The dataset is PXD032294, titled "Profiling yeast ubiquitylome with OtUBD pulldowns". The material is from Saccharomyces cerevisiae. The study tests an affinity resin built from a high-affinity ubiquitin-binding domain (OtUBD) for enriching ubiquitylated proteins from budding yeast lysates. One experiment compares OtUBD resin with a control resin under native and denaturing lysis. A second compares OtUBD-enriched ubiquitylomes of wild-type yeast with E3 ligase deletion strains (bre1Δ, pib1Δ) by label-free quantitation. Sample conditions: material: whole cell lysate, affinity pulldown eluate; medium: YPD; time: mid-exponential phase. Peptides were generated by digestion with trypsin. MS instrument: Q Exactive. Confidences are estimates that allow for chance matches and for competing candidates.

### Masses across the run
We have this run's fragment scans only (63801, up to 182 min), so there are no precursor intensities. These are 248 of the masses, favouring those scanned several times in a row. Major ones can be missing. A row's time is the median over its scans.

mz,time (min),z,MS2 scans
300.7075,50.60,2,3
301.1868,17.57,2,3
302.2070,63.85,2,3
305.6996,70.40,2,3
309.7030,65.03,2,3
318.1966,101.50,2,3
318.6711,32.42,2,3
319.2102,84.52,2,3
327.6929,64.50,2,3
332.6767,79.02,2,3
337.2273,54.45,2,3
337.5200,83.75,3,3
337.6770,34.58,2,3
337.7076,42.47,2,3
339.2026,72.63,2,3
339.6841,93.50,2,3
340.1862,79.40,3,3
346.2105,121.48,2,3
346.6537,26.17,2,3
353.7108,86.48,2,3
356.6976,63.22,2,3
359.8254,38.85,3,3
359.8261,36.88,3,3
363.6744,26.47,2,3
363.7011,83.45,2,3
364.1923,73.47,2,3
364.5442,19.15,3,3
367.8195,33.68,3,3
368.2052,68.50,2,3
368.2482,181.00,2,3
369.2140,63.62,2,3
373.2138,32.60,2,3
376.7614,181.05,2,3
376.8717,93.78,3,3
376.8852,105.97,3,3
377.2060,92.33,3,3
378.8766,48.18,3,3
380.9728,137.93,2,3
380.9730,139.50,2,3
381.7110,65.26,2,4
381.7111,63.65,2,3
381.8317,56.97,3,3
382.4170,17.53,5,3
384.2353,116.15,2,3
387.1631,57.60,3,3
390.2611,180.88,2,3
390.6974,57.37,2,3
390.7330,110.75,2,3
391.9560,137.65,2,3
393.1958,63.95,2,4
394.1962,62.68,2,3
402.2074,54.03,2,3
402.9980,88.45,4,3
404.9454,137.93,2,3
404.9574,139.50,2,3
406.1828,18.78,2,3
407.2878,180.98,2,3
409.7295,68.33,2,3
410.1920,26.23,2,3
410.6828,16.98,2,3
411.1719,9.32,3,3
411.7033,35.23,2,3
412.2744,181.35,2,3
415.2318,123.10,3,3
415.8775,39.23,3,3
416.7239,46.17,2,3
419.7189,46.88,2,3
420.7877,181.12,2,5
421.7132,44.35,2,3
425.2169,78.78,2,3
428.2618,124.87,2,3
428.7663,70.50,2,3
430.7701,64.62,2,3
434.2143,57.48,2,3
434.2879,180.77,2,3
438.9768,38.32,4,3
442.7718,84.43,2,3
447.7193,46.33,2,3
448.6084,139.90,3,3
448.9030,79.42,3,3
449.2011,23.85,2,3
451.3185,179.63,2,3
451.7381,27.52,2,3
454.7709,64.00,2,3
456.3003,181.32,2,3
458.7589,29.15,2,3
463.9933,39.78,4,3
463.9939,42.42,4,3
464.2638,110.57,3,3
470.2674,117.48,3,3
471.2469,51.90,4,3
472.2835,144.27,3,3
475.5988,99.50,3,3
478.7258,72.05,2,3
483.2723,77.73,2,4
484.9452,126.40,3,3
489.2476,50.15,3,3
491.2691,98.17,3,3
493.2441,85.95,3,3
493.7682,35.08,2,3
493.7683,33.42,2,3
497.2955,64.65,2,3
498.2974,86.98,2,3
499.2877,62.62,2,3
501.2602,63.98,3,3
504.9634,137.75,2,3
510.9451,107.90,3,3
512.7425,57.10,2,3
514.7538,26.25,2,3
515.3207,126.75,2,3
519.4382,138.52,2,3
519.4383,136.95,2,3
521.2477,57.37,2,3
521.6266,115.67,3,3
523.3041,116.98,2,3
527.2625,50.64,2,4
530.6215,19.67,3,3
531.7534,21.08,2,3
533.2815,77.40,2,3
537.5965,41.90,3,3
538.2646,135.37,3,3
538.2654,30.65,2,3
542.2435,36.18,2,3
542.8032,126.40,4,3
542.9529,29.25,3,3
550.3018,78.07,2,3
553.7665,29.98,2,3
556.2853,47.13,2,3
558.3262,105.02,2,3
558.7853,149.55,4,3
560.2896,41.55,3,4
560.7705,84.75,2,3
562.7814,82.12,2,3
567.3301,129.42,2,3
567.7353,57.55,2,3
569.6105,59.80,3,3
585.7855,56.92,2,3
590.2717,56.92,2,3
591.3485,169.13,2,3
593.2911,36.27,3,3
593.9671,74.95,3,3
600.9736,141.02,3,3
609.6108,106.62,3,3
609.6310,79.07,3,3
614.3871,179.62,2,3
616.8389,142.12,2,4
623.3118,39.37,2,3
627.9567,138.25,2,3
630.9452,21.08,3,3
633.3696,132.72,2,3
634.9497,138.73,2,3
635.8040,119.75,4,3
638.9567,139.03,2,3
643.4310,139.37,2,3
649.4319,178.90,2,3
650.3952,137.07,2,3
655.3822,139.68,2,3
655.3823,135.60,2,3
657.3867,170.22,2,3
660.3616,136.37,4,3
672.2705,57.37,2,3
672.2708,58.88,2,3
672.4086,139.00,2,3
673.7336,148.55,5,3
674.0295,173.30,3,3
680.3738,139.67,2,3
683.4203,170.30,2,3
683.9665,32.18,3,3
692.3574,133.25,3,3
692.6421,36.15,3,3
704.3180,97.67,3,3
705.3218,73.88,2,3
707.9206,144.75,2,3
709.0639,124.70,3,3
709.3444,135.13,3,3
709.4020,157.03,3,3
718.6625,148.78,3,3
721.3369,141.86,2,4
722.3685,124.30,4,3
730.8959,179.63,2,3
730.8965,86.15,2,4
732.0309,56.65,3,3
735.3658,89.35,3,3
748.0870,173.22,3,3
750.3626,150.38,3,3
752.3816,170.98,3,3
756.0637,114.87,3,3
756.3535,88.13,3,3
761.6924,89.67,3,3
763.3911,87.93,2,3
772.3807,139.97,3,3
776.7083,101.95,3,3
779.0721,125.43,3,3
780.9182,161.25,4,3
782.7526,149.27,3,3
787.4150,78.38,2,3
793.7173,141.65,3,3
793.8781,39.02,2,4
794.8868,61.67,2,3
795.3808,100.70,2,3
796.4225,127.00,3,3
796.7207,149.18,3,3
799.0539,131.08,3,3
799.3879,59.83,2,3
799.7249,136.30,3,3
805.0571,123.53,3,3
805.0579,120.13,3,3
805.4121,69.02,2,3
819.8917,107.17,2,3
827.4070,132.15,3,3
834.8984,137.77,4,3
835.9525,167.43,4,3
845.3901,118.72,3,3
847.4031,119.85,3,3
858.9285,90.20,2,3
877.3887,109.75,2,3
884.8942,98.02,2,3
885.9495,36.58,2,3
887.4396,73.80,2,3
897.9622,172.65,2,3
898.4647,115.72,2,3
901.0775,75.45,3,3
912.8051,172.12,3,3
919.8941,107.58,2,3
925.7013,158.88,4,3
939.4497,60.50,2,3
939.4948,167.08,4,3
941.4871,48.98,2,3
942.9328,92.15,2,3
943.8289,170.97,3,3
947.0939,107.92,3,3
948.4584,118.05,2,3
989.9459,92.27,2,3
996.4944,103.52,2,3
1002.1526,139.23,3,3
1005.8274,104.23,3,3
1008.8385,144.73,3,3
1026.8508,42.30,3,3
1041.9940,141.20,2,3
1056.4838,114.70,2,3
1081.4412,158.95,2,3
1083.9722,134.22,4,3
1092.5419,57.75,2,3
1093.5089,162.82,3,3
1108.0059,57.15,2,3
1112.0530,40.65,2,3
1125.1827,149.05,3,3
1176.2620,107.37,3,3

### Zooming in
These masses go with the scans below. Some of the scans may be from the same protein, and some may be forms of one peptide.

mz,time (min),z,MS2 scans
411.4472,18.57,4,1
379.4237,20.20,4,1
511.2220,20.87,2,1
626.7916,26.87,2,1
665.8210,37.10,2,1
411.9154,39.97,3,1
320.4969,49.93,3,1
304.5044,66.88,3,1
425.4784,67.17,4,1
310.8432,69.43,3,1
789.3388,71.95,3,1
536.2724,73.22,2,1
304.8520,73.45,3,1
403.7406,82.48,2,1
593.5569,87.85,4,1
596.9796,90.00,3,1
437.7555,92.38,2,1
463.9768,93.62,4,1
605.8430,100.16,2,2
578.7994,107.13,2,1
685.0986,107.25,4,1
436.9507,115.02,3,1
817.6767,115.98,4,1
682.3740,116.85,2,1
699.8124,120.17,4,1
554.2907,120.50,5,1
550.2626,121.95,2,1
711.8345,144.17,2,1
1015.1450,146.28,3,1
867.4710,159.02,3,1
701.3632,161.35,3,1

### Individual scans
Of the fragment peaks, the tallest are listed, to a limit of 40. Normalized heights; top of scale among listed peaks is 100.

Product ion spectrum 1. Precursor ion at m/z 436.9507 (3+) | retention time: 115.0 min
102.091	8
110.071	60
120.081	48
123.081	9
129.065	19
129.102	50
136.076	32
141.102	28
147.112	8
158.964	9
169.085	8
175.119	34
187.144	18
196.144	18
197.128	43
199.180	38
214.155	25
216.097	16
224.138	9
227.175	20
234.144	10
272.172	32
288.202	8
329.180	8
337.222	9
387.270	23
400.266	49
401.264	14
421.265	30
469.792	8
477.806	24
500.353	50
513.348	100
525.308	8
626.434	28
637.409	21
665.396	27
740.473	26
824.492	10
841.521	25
Fragment matches: {"175.119": "y1", "272.172": "y2", "400.266": "y3", "513.348": "y4", "626.434": "y5", "740.473": "y6", "841.521": "y7", "421.265": "y7++", "477.806": "y8++", "824.492": "y7-NH3", "224.138": "b2-H2O", "337.222": "b3-H2O", "665.396": "b6-H2O", "214.155": "a2", "199.180": "internal-IL-CO", "216.097": "internal-TN", "227.175": "internal-IL", "329.180": "internal-LTN"}
What it could be:
- QILLTNIIKPR (near certain, 99%)

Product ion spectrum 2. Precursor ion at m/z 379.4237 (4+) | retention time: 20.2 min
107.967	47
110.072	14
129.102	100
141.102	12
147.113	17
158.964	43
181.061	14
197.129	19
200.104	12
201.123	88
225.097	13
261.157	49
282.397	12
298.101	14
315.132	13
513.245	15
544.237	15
Fragment matches: {"147.113": "y1", "261.157": "y2", "513.245": "y4", "544.237": "y9++", "200.104": "b2", "315.132": "b3", "129.102": "y1-H2O", "298.101": "b3-NH3", "110.072": "Imm-H"}
What it could be:
- AQDLSDDEKHDNK (near certain, 99%)

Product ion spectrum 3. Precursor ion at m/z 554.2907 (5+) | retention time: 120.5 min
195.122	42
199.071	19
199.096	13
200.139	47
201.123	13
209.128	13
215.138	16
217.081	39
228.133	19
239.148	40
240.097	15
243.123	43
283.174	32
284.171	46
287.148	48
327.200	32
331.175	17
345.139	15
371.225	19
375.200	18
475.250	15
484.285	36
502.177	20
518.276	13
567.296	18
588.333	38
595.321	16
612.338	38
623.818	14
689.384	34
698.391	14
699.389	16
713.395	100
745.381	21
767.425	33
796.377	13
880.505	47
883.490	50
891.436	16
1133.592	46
Fragment matches: {"284.171": "y2", "484.285": "y4", "612.338": "y5", "713.395": "y6", "883.490": "y8", "1133.592": "y10", "567.296": "y10++", "201.123": "b2", "595.321": "y5-NH3", "345.139": "internal-SEQ"}
What it could be:
- LSEQPPHYLHYLGVSYGLTQSLHK (very likely, 90%)

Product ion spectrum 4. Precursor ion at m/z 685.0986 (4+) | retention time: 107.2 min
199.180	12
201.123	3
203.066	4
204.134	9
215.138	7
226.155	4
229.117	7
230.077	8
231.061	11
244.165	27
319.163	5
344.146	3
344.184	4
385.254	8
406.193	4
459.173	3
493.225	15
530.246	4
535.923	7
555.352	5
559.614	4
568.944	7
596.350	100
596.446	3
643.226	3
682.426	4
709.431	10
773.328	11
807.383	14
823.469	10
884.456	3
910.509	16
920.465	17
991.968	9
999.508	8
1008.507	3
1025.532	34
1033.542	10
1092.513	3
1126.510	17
Fragment matches: {"204.134": "y2", "319.163": "y3", "406.193": "y4", "493.225": "y5", "807.383": "y8", "920.465": "y9", "1033.542": "y10", "535.923": "b13+++", "568.944": "b14+++"}
What it could be:
- KQFEVAHQAEWHNVILSNISSN[Deamidated]GK (very likely, 90%)

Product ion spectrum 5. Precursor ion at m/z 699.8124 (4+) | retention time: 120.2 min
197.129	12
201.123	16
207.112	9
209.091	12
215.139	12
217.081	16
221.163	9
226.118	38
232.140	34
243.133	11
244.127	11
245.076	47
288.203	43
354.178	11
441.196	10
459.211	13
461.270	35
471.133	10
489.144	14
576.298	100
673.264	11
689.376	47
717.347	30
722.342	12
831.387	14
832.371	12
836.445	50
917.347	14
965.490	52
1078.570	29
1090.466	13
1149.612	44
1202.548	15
Fragment matches: {"461.270": "y4", "576.298": "y5", "689.376": "y6", "836.445": "y7", "965.490": "y8", "1078.570": "y9", "1149.612": "y10", "244.127": "b2", "459.211": "b4", "917.347": "b8", "226.118": "b2-H2O", "215.139": "internal-LE-CO", "217.081": "internal-DE-CO", "243.133": "internal-LE", "245.076": "internal-DE", "489.144": "internal-DEDE"}
What it could be:
- DKNTNDNDEDEEDIALEFIN[Deamidated]GEKK (very likely, 90%)

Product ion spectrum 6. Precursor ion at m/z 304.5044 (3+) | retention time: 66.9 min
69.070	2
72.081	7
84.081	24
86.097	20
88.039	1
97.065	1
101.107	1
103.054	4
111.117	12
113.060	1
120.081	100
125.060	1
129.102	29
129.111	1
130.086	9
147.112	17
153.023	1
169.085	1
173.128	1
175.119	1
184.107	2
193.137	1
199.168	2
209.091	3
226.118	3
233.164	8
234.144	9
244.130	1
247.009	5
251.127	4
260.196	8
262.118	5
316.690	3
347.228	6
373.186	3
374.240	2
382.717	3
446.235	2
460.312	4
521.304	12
Fragment matches: {"147.112": "y1", "260.196": "y2", "374.240": "y3", "521.304": "y4", "382.717": "y6++", "129.102": "y1-H2O", "130.086": "y1-NH3", "316.690": "y5-NH3++", "373.186": "b3-H2O", "244.130": "internal-DK", "262.118": "internal-FN", "84.081": "Imm-K-NH3", "86.097": "Imm-L/I", "88.039": "Imm-D", "101.107": "Imm-K", "120.081": "Imm-F"}
What it could be:
- FDKFNLK (near certain, 99%)

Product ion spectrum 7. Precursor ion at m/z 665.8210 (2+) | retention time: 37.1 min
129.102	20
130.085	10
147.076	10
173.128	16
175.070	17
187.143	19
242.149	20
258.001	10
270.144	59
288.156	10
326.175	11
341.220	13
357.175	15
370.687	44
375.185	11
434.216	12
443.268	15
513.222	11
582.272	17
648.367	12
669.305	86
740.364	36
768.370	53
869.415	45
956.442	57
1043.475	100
Fragment matches: {"582.272": "y6", "669.305": "y7", "768.370": "y8", "869.415": "y9", "956.442": "y10", "1043.475": "y11", "175.070": "b2", "288.156": "b3", "375.185": "b4", "129.102": "y1-H2O", "130.085": "y1-NH3", "270.144": "b3-H2O", "357.175": "b4-H2O", "147.076": "a2"}
What it could be:
- SSISSTVSSSSSSK (near certain, 99%)

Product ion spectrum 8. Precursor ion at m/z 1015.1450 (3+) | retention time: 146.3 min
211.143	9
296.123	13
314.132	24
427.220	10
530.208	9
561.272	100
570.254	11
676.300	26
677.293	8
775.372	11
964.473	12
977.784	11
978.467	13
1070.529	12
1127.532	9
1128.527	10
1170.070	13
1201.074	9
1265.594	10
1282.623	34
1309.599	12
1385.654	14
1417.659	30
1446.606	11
Fragment matches: {"561.272": "y5", "676.300": "y6", "775.372": "y7", "1127.532": "y19++", "1201.074": "y20++", "1265.594": "y21++", "211.143": "b2", "427.220": "b4", "296.123": "internal-PSE-H2O", "314.132": "internal-PSE", "530.208": "internal-PSESE"}
What it could be:
- IPSESEFDFNLLRPTM[Oxidation]NNFVN[Deamidated]GQSNR (very likely, 90%)

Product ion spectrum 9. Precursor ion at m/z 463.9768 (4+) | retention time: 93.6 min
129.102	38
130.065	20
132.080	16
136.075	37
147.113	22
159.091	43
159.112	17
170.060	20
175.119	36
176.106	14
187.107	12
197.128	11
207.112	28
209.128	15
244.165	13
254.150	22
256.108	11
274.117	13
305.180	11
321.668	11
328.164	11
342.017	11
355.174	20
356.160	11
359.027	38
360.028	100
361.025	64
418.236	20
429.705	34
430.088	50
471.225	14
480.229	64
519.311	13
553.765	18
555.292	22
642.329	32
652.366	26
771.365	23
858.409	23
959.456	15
Fragment matches: {"175.119": "y1", "418.236": "y3", "555.292": "y4", "642.329": "y5", "321.668": "y5++", "771.365": "y6", "858.409": "y7", "429.705": "y7++", "959.456": "y8", "480.229": "y8++", "553.765": "y9++", "274.117": "b2", "471.225": "y8-H2O++", "256.108": "b2-H2O", "355.174": "b3-H2O", "159.091": "Imm-W"}
What it could be:
- WSVLSSSFTSESHKDR (near certain, 99%)

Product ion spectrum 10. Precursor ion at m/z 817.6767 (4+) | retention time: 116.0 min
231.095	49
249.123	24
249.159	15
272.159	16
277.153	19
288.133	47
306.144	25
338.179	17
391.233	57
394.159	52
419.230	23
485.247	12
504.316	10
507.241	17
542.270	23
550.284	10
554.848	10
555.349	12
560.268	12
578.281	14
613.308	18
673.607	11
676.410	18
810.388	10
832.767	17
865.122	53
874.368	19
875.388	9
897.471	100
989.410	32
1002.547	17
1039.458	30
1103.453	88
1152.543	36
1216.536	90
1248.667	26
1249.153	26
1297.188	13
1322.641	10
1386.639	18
Fragment matches: {"554.848": "y10++", "676.410": "y12++", "832.767": "y23+++", "1297.188": "y24++", "865.122": "y24+++", "897.471": "y25+++", "231.095": "b2", "394.159": "b3", "507.241": "b4", "578.281": "b5", "560.268": "b5-H2O", "550.284": "a5", "555.349": "y10++ isotope"}
What it could be:
- TEYLAPPPLSEEQASSTDKDLQRPVAAVVR (very likely, 90%)

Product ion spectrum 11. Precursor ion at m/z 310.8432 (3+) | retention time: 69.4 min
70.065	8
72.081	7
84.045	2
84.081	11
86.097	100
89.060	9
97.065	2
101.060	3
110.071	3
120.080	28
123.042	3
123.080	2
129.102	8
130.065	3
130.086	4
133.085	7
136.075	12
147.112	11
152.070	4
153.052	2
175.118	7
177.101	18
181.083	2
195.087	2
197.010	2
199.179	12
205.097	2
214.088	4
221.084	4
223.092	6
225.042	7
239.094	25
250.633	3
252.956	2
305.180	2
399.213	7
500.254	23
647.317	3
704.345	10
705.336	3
Fragment matches: {"175.118": "y1", "399.213": "y3", "500.254": "y4", "250.633": "y4++", "647.317": "y5", "704.345": "y6", "199.179": "a2", "177.101": "internal-GF-CO", "205.097": "internal-GF", "86.097": "Imm-L/I", "110.071": "Imm-H", "120.080": "Imm-F"}
What it could be:
- LLGFTSHR (near certain, 99%)

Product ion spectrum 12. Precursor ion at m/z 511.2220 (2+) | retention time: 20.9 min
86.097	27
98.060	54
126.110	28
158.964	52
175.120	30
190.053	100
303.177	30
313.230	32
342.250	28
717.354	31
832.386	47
Fragment matches: {"175.120": "y1", "303.177": "y2", "717.354": "y6", "832.386": "y7", "190.053": "b1"}
What it could be:
- [Acetyl]-M[Oxidation]DNQATQR (near certain, 99%)

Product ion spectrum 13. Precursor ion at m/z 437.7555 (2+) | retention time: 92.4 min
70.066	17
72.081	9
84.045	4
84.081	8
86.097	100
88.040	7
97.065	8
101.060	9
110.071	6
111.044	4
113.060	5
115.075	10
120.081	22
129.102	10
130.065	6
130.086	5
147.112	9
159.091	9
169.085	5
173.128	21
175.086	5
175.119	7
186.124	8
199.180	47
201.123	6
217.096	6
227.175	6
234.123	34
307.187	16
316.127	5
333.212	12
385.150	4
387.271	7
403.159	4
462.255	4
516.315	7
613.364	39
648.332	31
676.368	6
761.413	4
Fragment matches: {"147.112": "y1", "333.212": "y3", "462.255": "y4", "648.332": "y5", "761.413": "y6", "227.175": "b2", "129.102": "y1-H2O", "130.086": "y1-NH3", "199.180": "a2", "316.127": "internal-WE", "385.150": "internal-WES-H2O", "403.159": "internal-WES", "72.081": "Imm-V", "84.045": "Imm-E-H2O", "84.081": "Imm-K-NH3", "86.097": "Imm-L/I", "159.091": "Imm-W"}
What it could be:
- LIWESVK (very likely, 85%)

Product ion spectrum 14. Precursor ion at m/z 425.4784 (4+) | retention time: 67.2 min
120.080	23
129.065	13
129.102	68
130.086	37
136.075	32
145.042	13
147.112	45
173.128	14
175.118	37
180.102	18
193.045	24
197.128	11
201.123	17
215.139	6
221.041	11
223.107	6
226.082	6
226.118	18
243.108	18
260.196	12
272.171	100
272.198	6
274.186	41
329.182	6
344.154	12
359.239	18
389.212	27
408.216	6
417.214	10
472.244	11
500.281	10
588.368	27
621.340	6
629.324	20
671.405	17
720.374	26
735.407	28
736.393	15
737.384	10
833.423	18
Fragment matches: {"147.112": "y1", "260.196": "y2", "621.340": "y5", "833.423": "y7", "417.214": "y7++", "243.108": "b2", "344.154": "b3", "129.102": "y1-H2O", "130.086": "y1-NH3", "472.244": "y8-H2O++", "226.082": "b2-NH3"}
What it could be:
- NQTPALLQPDHHSLK (very likely, 90%)

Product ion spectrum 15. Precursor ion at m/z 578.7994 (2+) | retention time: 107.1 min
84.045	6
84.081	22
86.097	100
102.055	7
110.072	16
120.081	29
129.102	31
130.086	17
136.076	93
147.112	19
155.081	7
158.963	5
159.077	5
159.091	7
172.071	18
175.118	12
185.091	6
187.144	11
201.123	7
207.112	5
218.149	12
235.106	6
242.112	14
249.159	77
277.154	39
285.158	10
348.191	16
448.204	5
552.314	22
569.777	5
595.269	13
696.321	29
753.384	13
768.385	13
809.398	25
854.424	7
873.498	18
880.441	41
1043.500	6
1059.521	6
Fragment matches: {"147.112": "y1", "218.149": "y2", "448.204": "y4", "595.269": "y5", "696.321": "y6", "809.398": "y7", "880.441": "y8", "1043.500": "y9", "277.154": "b2", "348.191": "b3", "129.102": "y1-H2O", "130.086": "y1-NH3", "201.123": "y2-NH3", "249.159": "a2", "207.112": "internal-YA-CO", "235.106": "internal-YA", "84.081": "Imm-K-NH3", "86.097": "Imm-L/I", "120.081": "Imm-F", "136.076": "Imm-Y"}
What it could be:
- LYALTFDDAK (near certain, 99%)

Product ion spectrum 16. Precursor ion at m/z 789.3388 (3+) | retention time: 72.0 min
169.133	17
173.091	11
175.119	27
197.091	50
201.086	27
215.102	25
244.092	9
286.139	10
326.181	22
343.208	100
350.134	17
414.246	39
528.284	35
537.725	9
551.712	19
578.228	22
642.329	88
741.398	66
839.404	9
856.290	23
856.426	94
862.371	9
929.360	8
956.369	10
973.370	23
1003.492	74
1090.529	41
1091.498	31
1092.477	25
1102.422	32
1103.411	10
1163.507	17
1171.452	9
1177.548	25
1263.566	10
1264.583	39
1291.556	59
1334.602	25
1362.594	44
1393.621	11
Fragment matches: {"175.119": "y1", "343.208": "y3", "414.246": "y4", "528.284": "y5", "642.329": "y6", "741.398": "y7", "856.426": "y8", "1003.492": "y9", "1090.529": "y10", "1177.548": "y11", "1264.583": "y12", "1393.621": "y13", "244.092": "b2", "973.370": "b8", "1102.422": "b9", "551.712": "b9++", "326.181": "y3-NH3", "839.404": "y8-NH3", "578.228": "b5-H3PO4", "856.290": "b7-H2O", "1171.452": "b10-H2O", "215.102": "internal-DV", "350.134": "internal-SFD"}
What it could be:
- NEQHS[Phospho]PTVESSSFDVNNAPAR (very likely, 95%)

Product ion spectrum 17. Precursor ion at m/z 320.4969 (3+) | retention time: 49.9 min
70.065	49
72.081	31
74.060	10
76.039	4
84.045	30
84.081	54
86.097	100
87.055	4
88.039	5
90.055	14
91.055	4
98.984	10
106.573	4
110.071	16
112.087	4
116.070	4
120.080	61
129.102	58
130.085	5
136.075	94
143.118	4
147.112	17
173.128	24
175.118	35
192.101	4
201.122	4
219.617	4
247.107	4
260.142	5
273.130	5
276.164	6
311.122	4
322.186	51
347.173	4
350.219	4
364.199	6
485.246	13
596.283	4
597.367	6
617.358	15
Fragment matches: {"175.118": "y1", "322.186": "y2", "485.246": "y3", "260.142": "b2", "347.173": "b3", "596.283": "y4-NH3", "84.045": "Imm-Q-NH3", "84.081": "Imm-K-NH3", "112.087": "Imm-R-NH3", "120.080": "Imm-F", "136.075": "Imm-Y"}
What it could be:
- KMSQYFR (near certain, 98%)

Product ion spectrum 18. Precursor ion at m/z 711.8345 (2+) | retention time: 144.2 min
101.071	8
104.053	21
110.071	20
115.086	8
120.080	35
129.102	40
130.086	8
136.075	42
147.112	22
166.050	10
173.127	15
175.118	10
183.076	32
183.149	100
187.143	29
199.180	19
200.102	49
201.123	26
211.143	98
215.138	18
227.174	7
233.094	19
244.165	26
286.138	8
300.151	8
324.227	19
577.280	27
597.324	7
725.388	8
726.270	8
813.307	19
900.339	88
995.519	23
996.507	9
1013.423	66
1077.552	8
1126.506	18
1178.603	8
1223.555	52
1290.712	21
Fragment matches: {"147.112": "y1", "577.280": "y5", "726.270": "y6", "813.307": "y7", "900.339": "y8", "1013.423": "y9", "1126.506": "y10", "1223.555": "y11", "200.102": "b2", "129.102": "y1-H2O", "130.086": "y1-NH3", "183.076": "b2-NH3", "324.227": "internal-PLI", "101.071": "Imm-Q"}
What it could be:
- AQPLISSC[Methylthio]PAC[Methylthio]LK (near certain, 99%)

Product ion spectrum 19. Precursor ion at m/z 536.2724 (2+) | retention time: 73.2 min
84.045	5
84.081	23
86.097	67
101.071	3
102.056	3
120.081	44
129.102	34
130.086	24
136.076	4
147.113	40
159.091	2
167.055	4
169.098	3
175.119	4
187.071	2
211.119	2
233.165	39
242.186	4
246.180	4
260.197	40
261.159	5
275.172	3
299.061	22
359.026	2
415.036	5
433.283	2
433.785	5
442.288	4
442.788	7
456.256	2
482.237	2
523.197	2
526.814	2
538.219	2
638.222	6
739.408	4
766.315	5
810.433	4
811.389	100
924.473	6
Fragment matches: {"147.113": "y1", "246.180": "y2", "811.389": "y7", "924.473": "y8", "261.159": "b2", "129.102": "y1-H2O", "130.086": "y1-NH3", "233.165": "a2", "187.071": "internal-GE", "84.045": "Imm-E-H2O", "84.081": "Imm-K-NH3", "86.097": "Imm-L/I", "102.056": "Imm-E", "120.081": "Imm-F", "136.076": "Imm-Y"}
What it could be:
- FIGEESYVK (very likely, 90%)

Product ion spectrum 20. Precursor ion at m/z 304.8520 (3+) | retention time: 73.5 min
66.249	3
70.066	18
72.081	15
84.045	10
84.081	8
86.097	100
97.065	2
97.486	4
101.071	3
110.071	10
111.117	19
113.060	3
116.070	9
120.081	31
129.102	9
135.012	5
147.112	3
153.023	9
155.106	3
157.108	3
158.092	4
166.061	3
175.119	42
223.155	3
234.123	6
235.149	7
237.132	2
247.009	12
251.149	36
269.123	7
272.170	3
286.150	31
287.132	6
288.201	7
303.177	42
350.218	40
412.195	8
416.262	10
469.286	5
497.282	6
Fragment matches: {"175.119": "y1", "303.177": "y2", "416.262": "y3", "251.149": "b2", "350.218": "b3", "497.282": "b4", "157.108": "y1-H2O", "158.092": "y1-NH3", "286.150": "y2-NH3", "223.155": "a2", "237.132": "internal-HV", "72.081": "Imm-V", "84.045": "Imm-Q-NH3", "86.097": "Imm-L/I", "101.071": "Imm-Q", "110.071": "Imm-H", "120.081": "Imm-F"}
What it could be:
- LHVFLQR (near certain, 98%)

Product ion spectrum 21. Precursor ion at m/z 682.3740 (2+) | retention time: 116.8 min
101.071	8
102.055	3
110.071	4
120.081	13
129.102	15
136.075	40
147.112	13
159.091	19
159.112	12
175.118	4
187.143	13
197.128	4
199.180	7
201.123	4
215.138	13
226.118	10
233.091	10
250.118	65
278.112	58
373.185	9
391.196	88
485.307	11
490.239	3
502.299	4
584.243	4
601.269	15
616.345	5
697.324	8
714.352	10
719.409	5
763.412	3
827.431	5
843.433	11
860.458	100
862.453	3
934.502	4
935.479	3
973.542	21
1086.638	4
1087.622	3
Fragment matches: {"147.112": "y1", "502.299": "y4", "616.345": "y5", "763.412": "y6", "860.458": "y7", "973.542": "y8", "1086.638": "y9", "278.112": "b2", "391.196": "b3", "862.453": "b7", "129.102": "y1-H2O", "843.433": "y7-NH3", "373.185": "b3-H2O", "250.118": "a2", "601.269": "internal-PFNNQ", "714.352": "internal-PFNNQI", "101.071": "Imm-Q", "120.081": "Imm-F", "136.075": "Imm-Y"}
What it could be:
- NYIIPFNNQIK (near certain, 99%)

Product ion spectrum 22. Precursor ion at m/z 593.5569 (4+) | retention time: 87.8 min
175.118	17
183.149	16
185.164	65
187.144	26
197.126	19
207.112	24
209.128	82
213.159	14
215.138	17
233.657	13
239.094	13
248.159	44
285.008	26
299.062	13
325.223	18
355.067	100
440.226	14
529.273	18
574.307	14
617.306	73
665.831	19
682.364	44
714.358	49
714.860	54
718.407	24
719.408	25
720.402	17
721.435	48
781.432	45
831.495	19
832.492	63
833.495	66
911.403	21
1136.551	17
Fragment matches: {"248.159": "y2", "911.403": "y8", "1136.551": "y10", "617.306": "y11++", "665.831": "y12++", "714.358": "y13++", "682.364": "b6", "781.432": "b7", "440.226": "internal-PGWV", "714.860": "y13++ isotope"}
What it could be:
- NKPGWVVYPPPPKPSYNSDTK (very likely, 90%)

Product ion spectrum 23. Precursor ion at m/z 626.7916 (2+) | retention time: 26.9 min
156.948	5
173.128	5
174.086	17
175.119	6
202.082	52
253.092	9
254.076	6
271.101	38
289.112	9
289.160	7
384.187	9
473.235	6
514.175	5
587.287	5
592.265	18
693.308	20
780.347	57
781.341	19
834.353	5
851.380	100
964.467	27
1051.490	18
Fragment matches: {"175.119": "y1", "289.160": "y2", "592.265": "y5", "693.308": "y6", "780.347": "y7", "851.380": "y8", "964.467": "y9", "1051.490": "y10", "202.082": "b2", "289.112": "b3", "473.235": "b5", "834.353": "y8-NH3", "271.101": "b3-H2O", "384.187": "b4-H2O", "174.086": "a2"}
What it could be:
- NSSIASTSSENR (near certain, 99%)

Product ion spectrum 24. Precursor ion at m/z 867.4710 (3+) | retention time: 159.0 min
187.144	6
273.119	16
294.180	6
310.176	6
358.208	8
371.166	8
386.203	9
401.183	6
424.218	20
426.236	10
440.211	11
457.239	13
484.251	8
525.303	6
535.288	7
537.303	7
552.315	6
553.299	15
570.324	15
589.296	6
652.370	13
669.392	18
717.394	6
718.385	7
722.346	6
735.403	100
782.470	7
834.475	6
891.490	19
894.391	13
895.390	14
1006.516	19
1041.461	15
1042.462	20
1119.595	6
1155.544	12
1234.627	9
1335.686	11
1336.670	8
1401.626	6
Fragment matches: {"310.176": "y2", "424.218": "y3", "537.303": "y4", "735.403": "y6", "834.475": "y7", "891.490": "y8", "1006.516": "y9", "1119.595": "y10", "1234.627": "y11", "1335.686": "y12", "273.119": "b3", "386.203": "b4", "457.239": "b5", "570.324": "b6", "669.392": "b7", "782.470": "b8", "717.394": "y6-H2O", "440.211": "b5-NH3", "552.315": "b6-H2O", "553.299": "b6-NH3", "652.370": "b7-NH3", "358.208": "a4", "371.166": "internal-NQQ", "426.236": "internal-PTIN", "484.251": "internal-INQQ", "589.296": "internal-PTINY"}
What it could be:
- TGNIALVINQQLTDLDGVPTINYK (near certain, 99%)

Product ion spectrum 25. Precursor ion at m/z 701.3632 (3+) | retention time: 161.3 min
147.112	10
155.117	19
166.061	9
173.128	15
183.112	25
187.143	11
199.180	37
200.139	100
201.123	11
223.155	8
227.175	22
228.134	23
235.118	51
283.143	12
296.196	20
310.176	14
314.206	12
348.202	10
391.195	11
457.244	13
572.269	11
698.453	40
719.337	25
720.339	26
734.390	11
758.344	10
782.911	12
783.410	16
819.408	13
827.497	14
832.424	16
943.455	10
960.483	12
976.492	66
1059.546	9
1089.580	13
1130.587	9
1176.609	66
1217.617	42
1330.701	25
Fragment matches: {"147.112": "y1", "310.176": "y2", "457.244": "y3", "572.269": "y4", "719.337": "y5", "832.424": "y6", "960.483": "y7", "1059.546": "y8", "1130.587": "y9", "1217.617": "y10", "1330.701": "y11", "734.390": "y12++", "782.911": "y13++", "228.134": "b2", "391.195": "b3", "943.455": "y7-NH3", "200.139": "a2", "173.128": "internal-IS-CO", "183.112": "internal-IS-H2O", "201.123": "internal-IS", "235.118": "internal-PH", "348.202": "internal-PHI", "783.410": "y13++ isotope"}
What it could be:
- NLYFPHISAVQIFDFYK (near certain, 99%)

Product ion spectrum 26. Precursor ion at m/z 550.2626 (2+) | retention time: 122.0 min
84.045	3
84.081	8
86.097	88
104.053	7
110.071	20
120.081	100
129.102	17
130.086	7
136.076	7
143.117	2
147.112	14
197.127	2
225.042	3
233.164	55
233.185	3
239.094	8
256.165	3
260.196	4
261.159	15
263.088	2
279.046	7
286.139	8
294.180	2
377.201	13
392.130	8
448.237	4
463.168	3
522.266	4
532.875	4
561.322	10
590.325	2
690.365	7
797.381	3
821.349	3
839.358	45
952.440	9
Fragment matches: {"147.112": "y1", "377.201": "y3", "448.237": "y4", "561.322": "y5", "690.365": "y6", "839.358": "y7", "952.440": "y8", "261.159": "b2", "129.102": "y1-H2O", "130.086": "y1-NH3", "821.349": "y7-H2O", "233.164": "a2", "263.088": "internal-LC[Methylthio]", "279.046": "internal-C[Methylthio]E", "392.130": "internal-LC[Methylthio]E", "463.168": "internal-C[Methylthio]ELA", "84.045": "Imm-E-H2O", "84.081": "Imm-K-NH3", "86.097": "Imm-L/I", "120.081": "Imm-F"}
What it could be:
- FLC[Methylthio]ELATEK (near certain, 99%)

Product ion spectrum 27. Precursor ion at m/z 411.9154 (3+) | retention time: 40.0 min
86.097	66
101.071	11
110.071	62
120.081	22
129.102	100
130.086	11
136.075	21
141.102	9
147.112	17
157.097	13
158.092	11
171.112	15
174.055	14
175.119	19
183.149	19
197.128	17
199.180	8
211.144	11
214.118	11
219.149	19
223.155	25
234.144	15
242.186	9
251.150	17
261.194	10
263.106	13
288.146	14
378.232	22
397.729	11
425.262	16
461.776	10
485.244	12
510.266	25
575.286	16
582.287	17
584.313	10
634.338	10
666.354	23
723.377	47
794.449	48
Fragment matches: {"147.112": "y1", "234.144": "y2", "485.244": "y4", "584.313": "y5", "794.449": "y7", "397.729": "y7++", "461.776": "y8++", "378.232": "y10+++", "129.102": "y1-H2O", "130.086": "y1-NH3", "171.112": "a2", "86.097": "Imm-L/I", "110.071": "Imm-H"}
What it could be:
- TPLKPLVNHSK (near certain, 99%)

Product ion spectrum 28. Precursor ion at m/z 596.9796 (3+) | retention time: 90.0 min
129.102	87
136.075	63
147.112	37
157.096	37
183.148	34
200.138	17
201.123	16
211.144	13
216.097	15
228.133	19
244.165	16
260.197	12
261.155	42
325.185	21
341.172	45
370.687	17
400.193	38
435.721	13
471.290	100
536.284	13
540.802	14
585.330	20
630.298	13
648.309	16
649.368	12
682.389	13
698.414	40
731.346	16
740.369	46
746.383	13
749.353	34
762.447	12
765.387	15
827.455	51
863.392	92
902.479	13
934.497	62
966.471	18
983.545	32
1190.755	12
Fragment matches: {"147.112": "y1", "261.155": "y2", "471.290": "y4", "585.330": "y5", "698.414": "y6", "827.455": "y7", "400.193": "b3", "648.309": "b5", "749.353": "b6", "863.392": "b7", "129.102": "y1-H2O", "630.298": "b5-H2O", "731.346": "b6-H2O", "183.148": "internal-PI-CO", "200.138": "internal-IN-CO", "211.144": "internal-PI", "216.097": "internal-TN", "228.133": "internal-IN", "325.185": "internal-INP"}
What it could be:
- RQDFTTNVEINPINK (near certain, 99%)

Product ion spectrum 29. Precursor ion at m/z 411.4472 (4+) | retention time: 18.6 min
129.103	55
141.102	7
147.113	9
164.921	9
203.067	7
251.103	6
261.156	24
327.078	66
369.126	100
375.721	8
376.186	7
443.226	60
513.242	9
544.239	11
Against scan 2, the neutral mass is about 128.09 Da heavier. Shared peaks include that scan's y1, y2, y4 and y9++. Moved by the same mass: that scan's b3 to 443.226 (b4 here).
Fragment matches: {"147.113": "y1", "261.156": "y2", "376.186": "y3", "513.242": "y4", "544.239": "y9++", "443.226": "b4", "129.103": "y1-H2O"}
What it could be:
- KAQDLSDDEKHDNK (very likely, 90%)

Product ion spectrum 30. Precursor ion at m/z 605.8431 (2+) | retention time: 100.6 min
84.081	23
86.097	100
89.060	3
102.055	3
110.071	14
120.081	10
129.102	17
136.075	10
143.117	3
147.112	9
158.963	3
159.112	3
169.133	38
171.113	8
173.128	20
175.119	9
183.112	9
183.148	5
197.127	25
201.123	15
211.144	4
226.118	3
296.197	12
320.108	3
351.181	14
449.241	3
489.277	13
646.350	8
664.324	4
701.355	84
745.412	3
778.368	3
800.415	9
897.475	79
Fragment matches: {"175.119": "y1", "489.277": "y4", "701.355": "y6", "351.181": "y6++", "800.415": "y7", "897.475": "y8", "449.241": "y8++", "201.123": "b2", "183.112": "b2-H2O", "296.197": "b3-H2O", "173.128": "a2", "169.133": "internal-PV-CO", "183.148": "internal-LP-CO", "197.127": "internal-PV", "211.144": "internal-LP", "86.097": "Imm-L/I"}
What it could be:
- ISLPVPDQVSR (near certain, 99%)

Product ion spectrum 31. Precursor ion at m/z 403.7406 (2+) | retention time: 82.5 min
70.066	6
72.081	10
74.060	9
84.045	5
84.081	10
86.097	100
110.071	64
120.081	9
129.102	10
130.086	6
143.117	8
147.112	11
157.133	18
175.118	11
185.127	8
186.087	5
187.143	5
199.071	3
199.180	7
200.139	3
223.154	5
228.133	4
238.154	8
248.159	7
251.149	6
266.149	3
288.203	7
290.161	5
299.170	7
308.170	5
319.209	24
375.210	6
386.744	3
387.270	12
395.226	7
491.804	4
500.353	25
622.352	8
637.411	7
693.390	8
Fragment matches: {"147.112": "y1", "248.159": "y2", "395.226": "y3", "622.352": "y5", "693.390": "y6", "185.127": "b2", "299.170": "b3", "129.102": "y1-H2O", "130.086": "y1-NH3", "157.133": "a2", "186.087": "internal-AN", "200.139": "internal-NL-CO", "228.133": "internal-NL", "74.060": "Imm-T", "84.081": "Imm-K-NH3", "86.097": "Imm-L/I", "120.081": "Imm-F"}
What it could be:
- LANLFTK (near certain, 99%)

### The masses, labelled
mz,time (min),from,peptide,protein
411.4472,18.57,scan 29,KAQDLSDDEKHDNK,KRE33
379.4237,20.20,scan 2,AQDLSDDEKHDNK,KRE33
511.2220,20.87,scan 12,[Acetyl]-M[Oxidation]DNQATQR,AMD1
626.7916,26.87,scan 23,NSSIASTSSENR,ALK1
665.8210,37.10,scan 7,SSISSTVSSSSSSK,ALK1
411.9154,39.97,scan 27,TPLKPLVNHSK,ALK1
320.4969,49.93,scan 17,KMSQYFR,KRE33
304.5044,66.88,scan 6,FDKFNLK,AMD1
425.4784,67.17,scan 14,NQTPALLQPDHHSLK,ALK1
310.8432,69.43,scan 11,LLGFTSHR,KRE33
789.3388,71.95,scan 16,NEQHS[Phospho]PTVESSSFDVNNAPAR,RCR2
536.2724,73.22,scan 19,FIGEESYVK,INM1
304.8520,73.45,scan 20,LHVFLQR,AMD1
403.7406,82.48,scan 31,LANLFTK,NCR1
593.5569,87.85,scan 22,NKPGWVVYPPPPKPSYNSDTK,AMD1
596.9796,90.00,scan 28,RQDFTTNVEINPINK,NAN1
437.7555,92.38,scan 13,LIWESVK,INM1
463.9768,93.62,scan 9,WSVLSSSFTSESHKDR,ALK1
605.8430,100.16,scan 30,ISLPVPDQVSR,ALK1
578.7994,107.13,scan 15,LYALTFDDAK,NAN1
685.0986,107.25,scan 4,KQFEVAHQAEWHNVILSNISSN[Deamidated]GK,NAN1
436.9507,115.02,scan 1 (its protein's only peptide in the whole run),QILLTNIIKPR,YJR124C (rests on one peptide)
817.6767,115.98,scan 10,TEYLAPPPLSEEQASSTDKDLQRPVAAVVR,RCR2
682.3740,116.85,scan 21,NYIIPFNNQIK,NAN1
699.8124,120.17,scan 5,DKNTNDNDEDEEDIALEFIN[Deamidated]GEKK,NAN1
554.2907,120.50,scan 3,LSEQPPHYLHYLGVSYGLTQSLHK,KRE33
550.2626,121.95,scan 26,FLC[Methylthio]ELATEK,INM1
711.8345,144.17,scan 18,AQPLISSC[Methylthio]PAC[Methylthio]LK,NCR1
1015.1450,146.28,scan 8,IPSESEFDFNLLRPTM[Oxidation]NNFVN[Deamidated]GQSNR,RCR2
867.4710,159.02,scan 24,TGNIALVINQQLTDLDGVPTINYK,NAN1
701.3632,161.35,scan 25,NLYFPHISAVQIFDFYK,NAN1

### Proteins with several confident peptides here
- Scans 2, 3, 11, 17 and 29: 5 peptides of RNA cytidine acetyltransferase (KRE33, P53914). These scans cover residues 63-70, 712-735, 810-823 and 919-925 of its 1056 residues.
- Scans 4, 5, 15, 21, 24, 25 and 28: 7 peptides of NET1-associated nuclear protein 1 (NAN1, Q02931). These scans cover residues 43-53, 173-206, 433-464, 717-740 and 840-863 of its 896 residues.
- Scans 6, 12, 20 and 22: 4 peptides of AMP deaminase (AMD1, P15274). These scans cover residues 1-8, 220-240, 431-437 and 558-564 of its 810 residues.
- Scans 7, 9, 14, 23, 27 and 30: 6 peptides of Serine/threonine-protein kinase Haspin homolog ALK1 (ALK1, P43633). These scans cover residues 118-133, 211-222, 225-235, 257-270, 279-293 and 418-428 of its 760 residues.
- Scans 8, 10 and 16: 3 peptides of Protein RCR2 (RCR2, Q03446). These scans cover residues 129-205 of its 210 residues.
- Scans 13, 19 and 26: 3 peptides of Inositol monophosphatase 1 (INM1, P38710). These scans cover residues 11-19, 56-62 and 70-78 of its 295 residues.
- Scans 18 and 31: 2 peptides of NPC intracellular sterol transporter 1-related protein 1 (NCR1, Q12200). These scans cover residues 91-103 and 323-329 of its 1170 residues.